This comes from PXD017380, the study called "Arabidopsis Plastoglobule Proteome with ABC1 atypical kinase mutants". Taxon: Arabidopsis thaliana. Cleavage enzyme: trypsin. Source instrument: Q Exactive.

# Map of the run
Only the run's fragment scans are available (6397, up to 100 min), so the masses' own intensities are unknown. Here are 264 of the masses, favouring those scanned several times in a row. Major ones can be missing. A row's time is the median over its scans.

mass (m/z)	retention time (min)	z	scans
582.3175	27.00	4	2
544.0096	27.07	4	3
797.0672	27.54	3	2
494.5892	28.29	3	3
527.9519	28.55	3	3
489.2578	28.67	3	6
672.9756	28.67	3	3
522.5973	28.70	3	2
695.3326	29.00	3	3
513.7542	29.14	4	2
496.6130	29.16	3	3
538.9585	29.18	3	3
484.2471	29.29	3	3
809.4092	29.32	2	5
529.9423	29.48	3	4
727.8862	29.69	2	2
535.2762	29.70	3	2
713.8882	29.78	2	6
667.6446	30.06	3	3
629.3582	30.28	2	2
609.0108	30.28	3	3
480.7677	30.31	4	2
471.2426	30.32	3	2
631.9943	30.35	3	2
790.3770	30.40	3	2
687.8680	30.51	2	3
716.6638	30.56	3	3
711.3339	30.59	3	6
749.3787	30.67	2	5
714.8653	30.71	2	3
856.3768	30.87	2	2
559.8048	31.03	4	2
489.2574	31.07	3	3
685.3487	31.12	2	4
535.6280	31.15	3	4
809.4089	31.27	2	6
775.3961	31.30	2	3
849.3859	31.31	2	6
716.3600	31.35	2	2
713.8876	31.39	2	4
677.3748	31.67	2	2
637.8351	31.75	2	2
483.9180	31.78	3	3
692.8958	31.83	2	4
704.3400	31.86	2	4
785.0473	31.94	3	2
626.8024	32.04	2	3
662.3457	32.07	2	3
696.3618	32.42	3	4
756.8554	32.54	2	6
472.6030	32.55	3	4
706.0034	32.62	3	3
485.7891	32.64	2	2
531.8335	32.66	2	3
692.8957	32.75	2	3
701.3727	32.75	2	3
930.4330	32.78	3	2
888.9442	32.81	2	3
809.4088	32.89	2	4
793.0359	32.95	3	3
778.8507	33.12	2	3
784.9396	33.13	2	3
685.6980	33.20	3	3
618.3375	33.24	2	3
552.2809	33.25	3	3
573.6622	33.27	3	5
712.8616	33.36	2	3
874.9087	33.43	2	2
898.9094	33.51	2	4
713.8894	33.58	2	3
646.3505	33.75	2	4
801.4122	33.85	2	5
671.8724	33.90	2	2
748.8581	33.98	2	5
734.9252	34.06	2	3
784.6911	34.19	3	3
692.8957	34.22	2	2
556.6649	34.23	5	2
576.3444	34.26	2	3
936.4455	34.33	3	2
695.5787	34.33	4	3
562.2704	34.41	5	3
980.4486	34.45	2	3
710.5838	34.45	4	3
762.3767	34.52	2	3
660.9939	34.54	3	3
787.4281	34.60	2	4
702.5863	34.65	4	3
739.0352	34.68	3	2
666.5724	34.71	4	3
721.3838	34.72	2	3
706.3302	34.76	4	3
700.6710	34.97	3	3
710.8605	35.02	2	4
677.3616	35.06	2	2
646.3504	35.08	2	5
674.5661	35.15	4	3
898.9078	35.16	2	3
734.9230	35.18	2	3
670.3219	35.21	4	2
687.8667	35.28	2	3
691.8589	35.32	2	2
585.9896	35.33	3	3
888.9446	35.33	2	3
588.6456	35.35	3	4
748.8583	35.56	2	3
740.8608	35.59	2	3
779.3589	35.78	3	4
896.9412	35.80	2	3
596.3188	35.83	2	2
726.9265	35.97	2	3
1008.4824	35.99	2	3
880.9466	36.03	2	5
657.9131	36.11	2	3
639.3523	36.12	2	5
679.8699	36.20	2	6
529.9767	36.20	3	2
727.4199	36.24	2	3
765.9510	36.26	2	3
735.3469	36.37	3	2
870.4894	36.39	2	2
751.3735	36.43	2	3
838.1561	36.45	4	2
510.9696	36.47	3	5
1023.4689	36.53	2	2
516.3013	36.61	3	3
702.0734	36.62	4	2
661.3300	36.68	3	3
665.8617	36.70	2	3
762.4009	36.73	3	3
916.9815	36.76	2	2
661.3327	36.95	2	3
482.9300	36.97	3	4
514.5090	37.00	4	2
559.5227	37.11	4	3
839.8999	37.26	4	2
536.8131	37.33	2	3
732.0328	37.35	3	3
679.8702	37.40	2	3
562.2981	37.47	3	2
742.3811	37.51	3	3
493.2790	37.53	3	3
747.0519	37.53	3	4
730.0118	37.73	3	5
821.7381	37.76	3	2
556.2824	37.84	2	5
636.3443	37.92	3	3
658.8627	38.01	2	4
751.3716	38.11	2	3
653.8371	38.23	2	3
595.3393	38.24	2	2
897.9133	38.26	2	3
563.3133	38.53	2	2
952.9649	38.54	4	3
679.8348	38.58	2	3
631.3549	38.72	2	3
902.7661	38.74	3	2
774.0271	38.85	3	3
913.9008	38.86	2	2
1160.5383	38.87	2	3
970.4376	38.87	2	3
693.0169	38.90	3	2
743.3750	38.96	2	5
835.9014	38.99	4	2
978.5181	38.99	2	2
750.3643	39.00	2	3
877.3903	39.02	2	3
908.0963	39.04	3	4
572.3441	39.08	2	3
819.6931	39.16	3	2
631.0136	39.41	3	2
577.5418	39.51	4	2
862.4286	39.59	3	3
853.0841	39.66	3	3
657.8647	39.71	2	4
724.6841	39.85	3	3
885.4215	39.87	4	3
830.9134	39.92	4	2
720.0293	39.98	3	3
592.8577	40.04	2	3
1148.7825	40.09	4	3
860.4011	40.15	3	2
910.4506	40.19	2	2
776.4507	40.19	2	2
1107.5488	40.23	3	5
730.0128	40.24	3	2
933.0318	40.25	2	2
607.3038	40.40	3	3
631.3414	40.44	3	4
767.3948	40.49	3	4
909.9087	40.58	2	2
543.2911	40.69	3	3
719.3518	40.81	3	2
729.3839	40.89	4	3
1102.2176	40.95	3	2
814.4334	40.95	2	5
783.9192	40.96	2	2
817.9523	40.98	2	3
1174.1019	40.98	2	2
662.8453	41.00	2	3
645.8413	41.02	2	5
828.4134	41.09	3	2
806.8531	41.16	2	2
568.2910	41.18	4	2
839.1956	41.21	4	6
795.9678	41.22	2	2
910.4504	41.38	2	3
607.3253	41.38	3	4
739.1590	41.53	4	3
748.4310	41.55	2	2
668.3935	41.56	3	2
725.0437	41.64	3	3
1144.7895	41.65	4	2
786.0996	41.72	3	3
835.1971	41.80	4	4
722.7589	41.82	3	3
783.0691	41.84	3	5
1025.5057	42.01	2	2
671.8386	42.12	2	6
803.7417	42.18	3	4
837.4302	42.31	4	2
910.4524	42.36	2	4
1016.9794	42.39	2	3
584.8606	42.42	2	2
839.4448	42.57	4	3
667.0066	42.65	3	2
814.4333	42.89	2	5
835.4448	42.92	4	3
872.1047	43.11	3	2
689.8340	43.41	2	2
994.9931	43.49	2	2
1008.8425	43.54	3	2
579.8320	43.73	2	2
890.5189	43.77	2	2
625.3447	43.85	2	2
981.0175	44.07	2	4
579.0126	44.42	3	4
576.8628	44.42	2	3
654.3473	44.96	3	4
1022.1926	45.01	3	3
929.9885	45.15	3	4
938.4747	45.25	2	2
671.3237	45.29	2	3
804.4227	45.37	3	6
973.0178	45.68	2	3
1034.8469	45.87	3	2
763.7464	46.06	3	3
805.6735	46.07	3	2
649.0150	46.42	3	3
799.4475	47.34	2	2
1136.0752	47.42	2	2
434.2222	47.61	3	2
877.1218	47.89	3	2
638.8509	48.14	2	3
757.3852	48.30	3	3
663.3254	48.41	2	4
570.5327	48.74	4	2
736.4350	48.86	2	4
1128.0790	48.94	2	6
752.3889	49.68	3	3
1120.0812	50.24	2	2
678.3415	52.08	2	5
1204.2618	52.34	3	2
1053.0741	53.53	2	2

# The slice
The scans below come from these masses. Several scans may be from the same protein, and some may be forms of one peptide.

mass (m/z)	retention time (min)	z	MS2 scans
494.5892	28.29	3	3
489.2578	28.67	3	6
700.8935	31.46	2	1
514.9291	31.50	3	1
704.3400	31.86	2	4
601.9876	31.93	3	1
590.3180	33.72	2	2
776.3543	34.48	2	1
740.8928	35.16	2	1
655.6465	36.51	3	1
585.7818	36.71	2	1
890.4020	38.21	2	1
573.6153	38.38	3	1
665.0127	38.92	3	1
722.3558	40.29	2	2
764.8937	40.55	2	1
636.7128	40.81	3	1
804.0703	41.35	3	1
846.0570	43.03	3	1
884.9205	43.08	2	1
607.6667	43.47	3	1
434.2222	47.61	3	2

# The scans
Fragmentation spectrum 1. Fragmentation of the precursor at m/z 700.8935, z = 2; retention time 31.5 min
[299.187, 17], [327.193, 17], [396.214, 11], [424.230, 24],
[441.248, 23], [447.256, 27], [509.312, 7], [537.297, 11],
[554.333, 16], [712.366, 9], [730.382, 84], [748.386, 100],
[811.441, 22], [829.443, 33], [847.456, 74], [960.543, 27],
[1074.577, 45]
Labelled peaks:
| m/z | ion |
|---|---|
| 447.26 | y5 |
| 748.39 | y8 +P[Oxidation]TS |
| 847.46 | y9 +V |
| 424.23 | y9^2+ |
| 960.54 | y10 +I |
| 1074.58 | y11 +N |
| 441.25 | b5 |
| 554.33 | b6 +I |
| 730.38 | y8-H2O |
| 829.44 | y9-H2O |
| 537.30 | b6-NH3 |
Assignment: AAALNIVP[Oxidation]TSTGAAK
Confidence: less likely
Protein: Glyceraldehyde-3-phosphate dehydrogenase GAPA2, chloroplastic (GAPA2, Q9LPW0) (or a close relative), if the peptide is right

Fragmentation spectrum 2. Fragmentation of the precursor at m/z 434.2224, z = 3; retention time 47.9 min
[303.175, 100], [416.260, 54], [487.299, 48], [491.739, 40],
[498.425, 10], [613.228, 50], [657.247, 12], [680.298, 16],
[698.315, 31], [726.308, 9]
Labelled peaks:
| m/z | ion |
|---|---|
| 303.18 | y2 +QR |
| 416.26 | y3 +I |
| 487.30 | y4 +A |
Assignment: [Gln->pyro-Glu]-QQMQAMLAIQR
Confidence: highly likely
Protein: Protein LNK2 (LNK2, F4JCX9)

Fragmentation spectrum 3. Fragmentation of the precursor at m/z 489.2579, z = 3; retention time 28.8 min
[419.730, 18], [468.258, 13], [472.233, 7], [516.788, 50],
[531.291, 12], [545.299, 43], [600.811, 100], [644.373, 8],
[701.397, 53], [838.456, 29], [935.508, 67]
Labelled peaks:
| m/z | ion |
|---|---|
| 531.29 | y4 |
| 644.37 | y5 +I |
| 701.40 | y6 +G |
| 838.46 | y7 +H |
| 419.73 | y7^2+ |
| 935.51 | y8 +P |
| 468.26 | y8^2+ |
| 516.79 | y9^2+ +P |
| 545.30 | y10^2+ +G |
| 600.81 | y11-NH3^2+ |
Assignment: TFQGPPHGIQVER
Confidence: almost certain
Protein: Ribulose bisphosphate carboxylase large chain (rbcL, O03042)

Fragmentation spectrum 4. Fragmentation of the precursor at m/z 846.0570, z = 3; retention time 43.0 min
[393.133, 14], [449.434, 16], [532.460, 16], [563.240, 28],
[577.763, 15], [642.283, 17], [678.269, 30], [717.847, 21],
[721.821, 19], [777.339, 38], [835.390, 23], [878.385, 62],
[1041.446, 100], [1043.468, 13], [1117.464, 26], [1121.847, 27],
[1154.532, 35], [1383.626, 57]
Labelled peaks:
| m/z | ion |
|---|---|
| 563.24 | y5 |
| 678.27 | y6 +D |
| 777.34 | y7 +V |
| 878.39 | y8 +T |
| 1041.45 | y9 +Y |
| 577.76 | b9^2+ |
| 642.28 | b10^2+ +E |
Assignment: VYWKDEGFEEVLYTVDGDESR
Confidence: highly likely
Protein: Photosynthetic NDH subunit of subcomplex B 2, chloroplastic (PNSB2, Q94AQ8)

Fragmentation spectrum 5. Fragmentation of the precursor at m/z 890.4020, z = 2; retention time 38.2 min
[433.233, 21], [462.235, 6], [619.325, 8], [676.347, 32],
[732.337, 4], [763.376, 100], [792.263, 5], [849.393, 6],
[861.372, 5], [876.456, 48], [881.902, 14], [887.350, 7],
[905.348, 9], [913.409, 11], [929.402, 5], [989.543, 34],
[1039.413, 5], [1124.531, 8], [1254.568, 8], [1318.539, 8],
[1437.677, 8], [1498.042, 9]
Labelled peaks: no ion series assigned
Assignment: unidentified

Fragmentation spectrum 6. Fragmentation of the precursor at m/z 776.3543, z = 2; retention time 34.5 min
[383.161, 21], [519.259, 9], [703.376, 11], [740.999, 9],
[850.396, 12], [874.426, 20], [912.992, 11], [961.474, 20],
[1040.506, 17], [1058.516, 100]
Labelled peaks:
| m/z | ion |
|---|---|
| 874.43 | y7 |
| 961.47 | y8 +S |
| 1058.52 | y9 +P |
| 1040.51 | y9-H2O |
Assignment: YSDQPSPSDEWLK
Confidence: highly likely
Protein: AT4g12830/T20K18_180 (At4g12830, Q93ZN4)

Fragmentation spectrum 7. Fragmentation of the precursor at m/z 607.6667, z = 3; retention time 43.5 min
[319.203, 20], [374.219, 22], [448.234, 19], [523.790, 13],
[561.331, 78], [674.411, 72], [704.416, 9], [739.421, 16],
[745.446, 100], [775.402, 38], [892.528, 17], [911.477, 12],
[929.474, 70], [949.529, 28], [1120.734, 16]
Labelled peaks:
| m/z | ion |
|---|---|
| 319.20 | y3 +TAK |
| 448.23 | y4 +E |
| 561.33 | y5 +L |
| 674.41 | y6 +L |
| 745.45 | y7 +A |
| 892.53 | y8 +F |
| 949.53 | y9 +G |
| 523.79 | y10^2+ +P |
| 775.40 | b8 |
| 929.47 | b10 +PG |
| 911.48 | b10-H2O |
Assignment: LPYLSSGGPGFALLETAK
Confidence: highly likely
Protein: hypothetical protein (At1g52510, A0A178W824)

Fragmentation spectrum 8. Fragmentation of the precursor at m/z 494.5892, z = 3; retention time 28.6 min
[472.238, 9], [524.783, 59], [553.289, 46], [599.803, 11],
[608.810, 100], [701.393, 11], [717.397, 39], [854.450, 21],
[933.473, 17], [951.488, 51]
Labelled peaks:
| m/z | ion |
|---|---|
| 701.39 | y6 |
| 854.45 | y7 +H[Oxidation] |
| 951.49 | y8 +P |
| 524.78 | y9^2+ +P |
| 553.29 | y10^2+ +G |
| 608.81 | y11-NH3^2+ |
| 933.47 | b9-H2O |
Assignment: TFQGPPH[Oxidation]GIQVER
Confidence: less likely
Protein: Ribulose bisphosphate carboxylase large chain (rbcL, O03042), if the peptide is right

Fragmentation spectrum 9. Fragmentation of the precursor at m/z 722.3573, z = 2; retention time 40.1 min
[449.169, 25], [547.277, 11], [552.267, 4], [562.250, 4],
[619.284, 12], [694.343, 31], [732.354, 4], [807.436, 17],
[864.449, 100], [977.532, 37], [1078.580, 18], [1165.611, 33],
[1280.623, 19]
Labelled peaks:
| m/z | ion |
|---|---|
| 547.28 | y5 |
| 694.34 | y6 +F |
| 807.44 | y7 +I |
| 864.45 | y8 +G |
| 977.53 | y9 +L |
| 1078.58 | y10 +T |
| 1165.61 | y11 +S |
| 449.17 | b4-H2O |
| 562.25 | b5-H2O |
| 732.35 | b7-H2O |
Assignment: YDSTLGIFDADVK
Confidence: almost certain
Protein: Glyceraldehyde-3-phosphate dehydrogenase GAPA2, chloroplastic (GAPA2, Q9LPW0) (or a close relative)

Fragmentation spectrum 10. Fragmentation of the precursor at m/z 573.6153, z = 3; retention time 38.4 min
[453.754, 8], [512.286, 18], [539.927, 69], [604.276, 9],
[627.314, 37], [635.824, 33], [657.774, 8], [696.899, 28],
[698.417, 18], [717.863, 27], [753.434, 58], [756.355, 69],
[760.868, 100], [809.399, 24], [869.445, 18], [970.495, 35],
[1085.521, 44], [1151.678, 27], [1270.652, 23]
Labelled peaks:
| m/z | ion |
|---|---|
| 512.29 | y4 |
| 627.31 | y5 +D |
| 756.36 | y6 +E |
| 869.45 | y7 +L |
| 970.50 | y8 +T |
| 1085.52 | y9 +D |
| 1270.65 | y11 +GK |
| 635.82 | y11^2+ |
| 760.87 | y13^2+ +SY |
| 809.40 | y14^2+ +P |
| 604.28 | b11^2+ |
Assignment: TPSYGKDTLEDFFAK
Confidence: almost certain
Protein: Divinyl chlorophyllide a 8-vinyl-reductase, chloroplastic (DVR, Q1H537)

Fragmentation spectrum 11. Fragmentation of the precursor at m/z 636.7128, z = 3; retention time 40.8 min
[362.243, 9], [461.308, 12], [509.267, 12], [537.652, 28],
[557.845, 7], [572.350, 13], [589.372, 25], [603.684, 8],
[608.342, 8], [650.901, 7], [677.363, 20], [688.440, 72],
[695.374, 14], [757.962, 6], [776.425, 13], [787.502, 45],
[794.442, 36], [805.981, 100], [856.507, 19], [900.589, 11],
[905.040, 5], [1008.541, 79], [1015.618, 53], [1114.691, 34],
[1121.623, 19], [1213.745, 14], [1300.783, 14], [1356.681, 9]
Labelled peaks:
| m/z | ion |
|---|---|
| 362.24 | y3 +SKK |
| 461.31 | y4 +V |
| 589.37 | y5 +Q |
| 688.44 | y6 +V |
| 787.50 | y7 +V |
| 900.59 | y8 +L |
| 1015.62 | y9 +D |
| 1114.69 | y10 +V |
| 557.85 | y10^2+ |
| 1213.75 | y11 +V |
| 1300.78 | y12 +S |
| 650.90 | y12^2+ |
| 805.98 | y15^2+ +PNV |
| 537.65 | y15^3+ |
| 856.51 | y16^2+ +T |
| 905.04 | y17^2+ +P |
| 509.27 | b5 |
| 608.34 | b6 +V |
| 695.37 | b7 +S |
| 794.44 | b8 +V |
| 1008.54 | b10 +VD |
| 1121.62 | b11 +L |
| 572.35 | y5-NH3 |
| 677.36 | b7-H2O |
| 776.43 | b8-H2O |
Assignment: VPTPNVSVVDLVVQVSKK
Confidence: almost certain
Protein: Glyceraldehyde-3-phosphate dehydrogenase GAPA2, chloroplastic (GAPA2, Q9LPW0) (or a close relative)

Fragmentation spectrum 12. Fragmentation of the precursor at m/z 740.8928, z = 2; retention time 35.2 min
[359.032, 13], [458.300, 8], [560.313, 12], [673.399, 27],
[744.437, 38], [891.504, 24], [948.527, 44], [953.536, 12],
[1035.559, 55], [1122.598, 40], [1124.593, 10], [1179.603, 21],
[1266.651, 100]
Labelled peaks:
| m/z | ion |
|---|---|
| 560.31 | y5 |
| 673.40 | y6 +L |
| 744.44 | y7 +A |
| 891.50 | y8 +F |
| 948.53 | y9 +G |
| 1035.56 | y10 +S |
| 1122.60 | y11 +S |
| 1179.60 | y12 +G |
| 1266.65 | y13 +S |
Assignment: LTSGSSGFALNAISR
Confidence: almost certain
Protein: AT4g12830/T20K18_180 (At4g12830, Q93ZN4)

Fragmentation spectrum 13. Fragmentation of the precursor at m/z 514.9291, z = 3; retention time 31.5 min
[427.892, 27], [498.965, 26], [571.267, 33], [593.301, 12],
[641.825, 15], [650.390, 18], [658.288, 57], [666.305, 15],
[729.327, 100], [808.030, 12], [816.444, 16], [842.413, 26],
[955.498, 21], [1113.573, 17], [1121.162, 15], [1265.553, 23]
Labelled peaks:
| m/z | ion |
|---|---|
| 571.27 | y5 |
| 658.29 | y6 +S |
| 729.33 | y7 +A |
| 842.41 | y8 +I |
| 955.50 | y9 +L |
| 1113.57 | y11 +GT |
| 427.89 | y13^3+ +PA |
Assignment: FNPAGTLIASGSHDR
Confidence: highly likely
Protein: At2g43770 (At2g43770, O22826)

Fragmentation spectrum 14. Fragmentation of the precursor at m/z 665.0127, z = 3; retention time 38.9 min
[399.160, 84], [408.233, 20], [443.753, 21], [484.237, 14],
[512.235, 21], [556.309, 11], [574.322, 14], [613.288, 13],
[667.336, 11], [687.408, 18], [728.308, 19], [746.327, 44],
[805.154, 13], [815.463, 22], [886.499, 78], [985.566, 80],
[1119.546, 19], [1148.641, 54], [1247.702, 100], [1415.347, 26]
Labelled peaks:
| m/z | ion |
|---|---|
| 746.33 | y7 |
| 574.32 | b6 |
| 687.41 | b7 +I |
| 815.46 | b8 +Q |
| 408.23 | b8^2+ |
| 886.50 | b9 +A |
| 443.75 | b9^2+ |
| 985.57 | b10 +V |
| 1148.64 | b11 +Y |
| 1247.70 | b12 +V |
| 728.31 | y7-H2O |
| 556.31 | b6-H2O |
| 512.24 | int PADDL |
| 613.29 | int PADDLT |
Assignment: KGSITSIQAVYVPADDLTD
Confidence: highly likely
Protein: ATP synthase subunit beta, chloroplastic (atpB, P19366)

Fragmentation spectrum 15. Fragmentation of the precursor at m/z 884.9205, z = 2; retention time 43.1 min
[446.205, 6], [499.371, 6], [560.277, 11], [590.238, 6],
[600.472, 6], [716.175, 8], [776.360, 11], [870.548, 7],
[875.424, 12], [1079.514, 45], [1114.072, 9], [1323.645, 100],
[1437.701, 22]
Labelled peaks:
| m/z | ion |
|---|---|
| 560.28 | y5 |
| 776.36 | y7 +TD |
| 875.42 | y8 +V |
| 1079.51 | y10 +GF |
| 1323.65 | y12 +PF |
| 1437.70 | y13 +N |
| 446.21 | b4 |
Assignment: PSFNPFGFVTDNPSSR
Confidence: highly likely
Protein: hypothetical protein (At1g52510, A0A178W824)

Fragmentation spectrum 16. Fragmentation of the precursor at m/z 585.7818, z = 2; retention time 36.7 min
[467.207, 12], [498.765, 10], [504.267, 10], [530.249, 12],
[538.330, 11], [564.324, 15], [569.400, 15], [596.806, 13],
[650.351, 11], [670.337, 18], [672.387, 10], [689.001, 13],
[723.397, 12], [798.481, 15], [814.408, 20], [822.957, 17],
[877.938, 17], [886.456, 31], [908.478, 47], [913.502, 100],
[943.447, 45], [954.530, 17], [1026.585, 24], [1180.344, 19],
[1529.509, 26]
Labelled peaks: no ion series assigned
Assignment: unknown

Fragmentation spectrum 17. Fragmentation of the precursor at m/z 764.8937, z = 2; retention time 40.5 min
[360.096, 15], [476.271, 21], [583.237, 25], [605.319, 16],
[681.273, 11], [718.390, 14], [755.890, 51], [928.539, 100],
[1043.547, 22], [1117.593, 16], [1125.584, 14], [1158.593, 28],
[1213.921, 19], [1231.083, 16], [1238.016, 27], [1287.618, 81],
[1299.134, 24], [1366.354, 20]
Labelled peaks:
| m/z | ion |
|---|---|
| 476.27 | y4 |
| 605.32 | y5 +E |
| 718.39 | y6 +L |
| 928.54 | y8 +PL |
| 1043.55 | y9 +D |
| 1158.59 | y10 +D |
| 1287.62 | y11 +E |
| 583.24 | b5-H2O |
| 681.27 | b6-NH3 |
| 755.89 | parent-H2O^2+ |
Assignment: QLEDDPLLETLDK
Confidence: almost certain
Protein: AT3g23700/MYM9_3 (SRRP1, Q9LK47)

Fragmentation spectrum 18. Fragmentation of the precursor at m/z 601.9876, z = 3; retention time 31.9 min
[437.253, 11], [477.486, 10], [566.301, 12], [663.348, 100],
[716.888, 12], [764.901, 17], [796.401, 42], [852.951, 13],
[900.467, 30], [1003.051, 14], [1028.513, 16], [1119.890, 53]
Labelled peaks:
| m/z | ion |
|---|---|
| 437.25 | y3 +VYR |
| 566.30 | y4 +E |
| 663.35 | y5 +P |
| 796.40 | y13^2+ |
| 852.95 | y14^2+ +L |
| 900.47 | b8 |
| 1028.51 | b9 +Q |
Assignment: VLTRPM[Oxidation]ADQLPEVYR
Confidence: almost certain
Protein: Prohibitin-6, mitochondrial (PHB6, Q9SIL6)

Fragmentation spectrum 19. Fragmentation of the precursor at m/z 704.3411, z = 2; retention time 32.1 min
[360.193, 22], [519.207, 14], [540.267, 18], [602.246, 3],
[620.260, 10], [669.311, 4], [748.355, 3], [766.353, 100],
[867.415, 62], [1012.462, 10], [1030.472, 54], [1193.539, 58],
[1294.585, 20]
Labelled peaks:
| m/z | ion |
|---|---|
| 540.27 | y4 |
| 669.31 | y5 +E |
| 867.42 | y7 +TP |
| 1030.47 | y8 +Y |
| 1193.54 | y9 +Y |
| 1294.59 | y10 +T |
| 748.36 | y6-H2O |
| 1012.46 | y8-H2O |
| 360.19 | b3-H2O |
| 519.21 | int PEYE |
| 620.26 | int PEYET |
Assignment: LTYYTPEYETK
Confidence: almost certain
Protein: Ribulose bisphosphate carboxylase large chain (rbcL, O03042)

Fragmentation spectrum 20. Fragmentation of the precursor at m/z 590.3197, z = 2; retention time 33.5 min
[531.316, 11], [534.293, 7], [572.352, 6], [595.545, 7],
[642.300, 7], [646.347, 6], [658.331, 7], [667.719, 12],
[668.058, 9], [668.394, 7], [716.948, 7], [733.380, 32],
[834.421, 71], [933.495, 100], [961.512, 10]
Labelled peaks:
| m/z | ion |
|---|---|
| 531.32 | y5 |
| 646.35 | y6 +N[Deamidated] |
| 733.38 | y7 +S |
| 834.42 | y8 +T |
| 933.50 | y9 +V |
| 534.29 | b5 |
Assignment: FVVTSN[Deamidated]GDVLK
Confidence: almost certain
Protein: NADPH-dependent alkenal/one oxidoreductase, chloroplastic (AOR, Q9ZUC1)

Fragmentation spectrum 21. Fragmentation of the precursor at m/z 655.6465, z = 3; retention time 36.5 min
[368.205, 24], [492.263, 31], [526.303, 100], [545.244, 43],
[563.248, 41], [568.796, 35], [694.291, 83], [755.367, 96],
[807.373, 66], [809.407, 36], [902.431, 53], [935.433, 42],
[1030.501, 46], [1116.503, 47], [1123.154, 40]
Labelled peaks:
| m/z | ion |
|---|---|
| 526.30 | y5 |
| 755.37 | y7 +DN |
| 902.43 | y8 +F |
| 1030.50 | y9 +Q |
| 563.25 | b5 |
| 694.29 | b6 +M |
| 807.37 | b7 +L |
| 935.43 | b8 +Q |
| 545.24 | b5-H2O |
Assignment: TPNSYMLQQFDNPANPK
Confidence: highly likely
Protein: Cysteine synthase, chloroplastic/chromoplastic (OASB, P47999)

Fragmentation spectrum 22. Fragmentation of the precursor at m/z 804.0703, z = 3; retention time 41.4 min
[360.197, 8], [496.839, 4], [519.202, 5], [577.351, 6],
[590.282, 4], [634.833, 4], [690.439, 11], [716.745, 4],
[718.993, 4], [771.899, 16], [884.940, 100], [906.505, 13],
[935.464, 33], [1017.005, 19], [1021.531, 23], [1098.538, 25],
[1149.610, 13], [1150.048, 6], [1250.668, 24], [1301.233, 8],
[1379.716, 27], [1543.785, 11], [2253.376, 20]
Labelled peaks:
| m/z | ion |
|---|---|
| 577.35 | y5 |
| 690.44 | y6 +I |
| 906.51 | y8 +TD |
| 1021.53 | y9 +D |
| 1149.61 | y10 +K |
| 1250.67 | y11 +T |
| 1379.72 | y12 +E |
| 771.90 | y13^2+ +Y |
| 884.94 | y15^2+ +PE |
| 935.46 | y16^2+ +T |
| 1017.01 | y17^2+ +Y |
| 1098.54 | y18^2+ +Y |
| 360.20 | b3-H2O |
Assignment: LTYYTPEYETKDTDILAAFR
Confidence: almost certain
Protein: Ribulose bisphosphate carboxylase large chain (rbcL, O03042)

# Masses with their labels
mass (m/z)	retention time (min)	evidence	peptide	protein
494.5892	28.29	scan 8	TFQGPPH[Oxidation]GIQVER (only a guess)	rbcL, if the peptide is right
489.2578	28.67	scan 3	TFQGPPHGIQVER	rbcL
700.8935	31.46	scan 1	AAALNIVP[Oxidation]TSTGAAK (only a guess)	GAPA2 (or a close relative), if the peptide is right
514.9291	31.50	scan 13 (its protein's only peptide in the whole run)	FNPAGTLIASGSHDR	At2g43770 (O22826) (rests on one peptide)
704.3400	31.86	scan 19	LTYYTPEYETK	rbcL
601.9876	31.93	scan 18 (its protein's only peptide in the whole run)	VLTRPM[Oxidation]ADQLPEVYR	PHB6 (rests on one peptide)
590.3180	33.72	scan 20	FVVTSN[Deamidated]GDVLK	AOR
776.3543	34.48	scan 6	YSDQPSPSDEWLK	AT4g12830/T20K18_180 (Q93ZN4)
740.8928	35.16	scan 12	LTSGSSGFALNAISR	AT4g12830/T20K18_180 (Q93ZN4)
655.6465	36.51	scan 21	TPNSYMLQQFDNPANPK	OASB
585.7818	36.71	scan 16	unknown	-
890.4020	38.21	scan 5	unknown	-
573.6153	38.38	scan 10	TPSYGKDTLEDFFAK	DVR
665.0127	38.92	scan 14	KGSITSIQAVYVPADDLTD	atpB
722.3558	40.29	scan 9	YDSTLGIFDADVK	GAPA2 (or a close relative)
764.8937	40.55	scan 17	QLEDDPLLETLDK	SRRP1
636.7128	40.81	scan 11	VPTPNVSVVDLVVQVSKK	GAPA2 (or a close relative)
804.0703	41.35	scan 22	LTYYTPEYETKDTDILAAFR	rbcL
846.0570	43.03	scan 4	VYWKDEGFEEVLYTVDGDESR	PNSB2
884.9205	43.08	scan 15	PSFNPFGFVTDNPSSR	hypothetical protein (A0A178W824)
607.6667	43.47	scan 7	LPYLSSGGPGFALLETAK	hypothetical protein (A0A178W824)
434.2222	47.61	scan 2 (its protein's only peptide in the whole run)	[Gln->pyro-Glu]-QQMQAMLAIQR	LNK2 (rests on one peptide)

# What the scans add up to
- Scans 3, 19 and 22: 3 peptides of Ribulose bisphosphate carboxylase large chain (rbcL, O03042). These scans cover residues 22-41 and 147-159 of its 479 residues. Scan 8 may belong here too.
- Scans 6 and 12: 2 peptides of AT4g12830/T20K18_180 (At4g12830, Q93ZN4). These scans cover residues 72-84 and 294-308 of its 393 residues.
- Scans 7 and 15: 2 peptides of hypothetical protein (At1g52510, A0A178W824). These scans cover residues 58-73 and 284-301 of its 380 residues.
- Scans 9 and 11: 2 peptides of Glyceraldehyde-3-phosphate dehydrogenase GAPA2, chloroplastic (GAPA2, Q9LPW0). These scans cover residues 111-123 and 298-315 of its 399 residues. Each could also come from a close relative. Scan 1 may belong here too.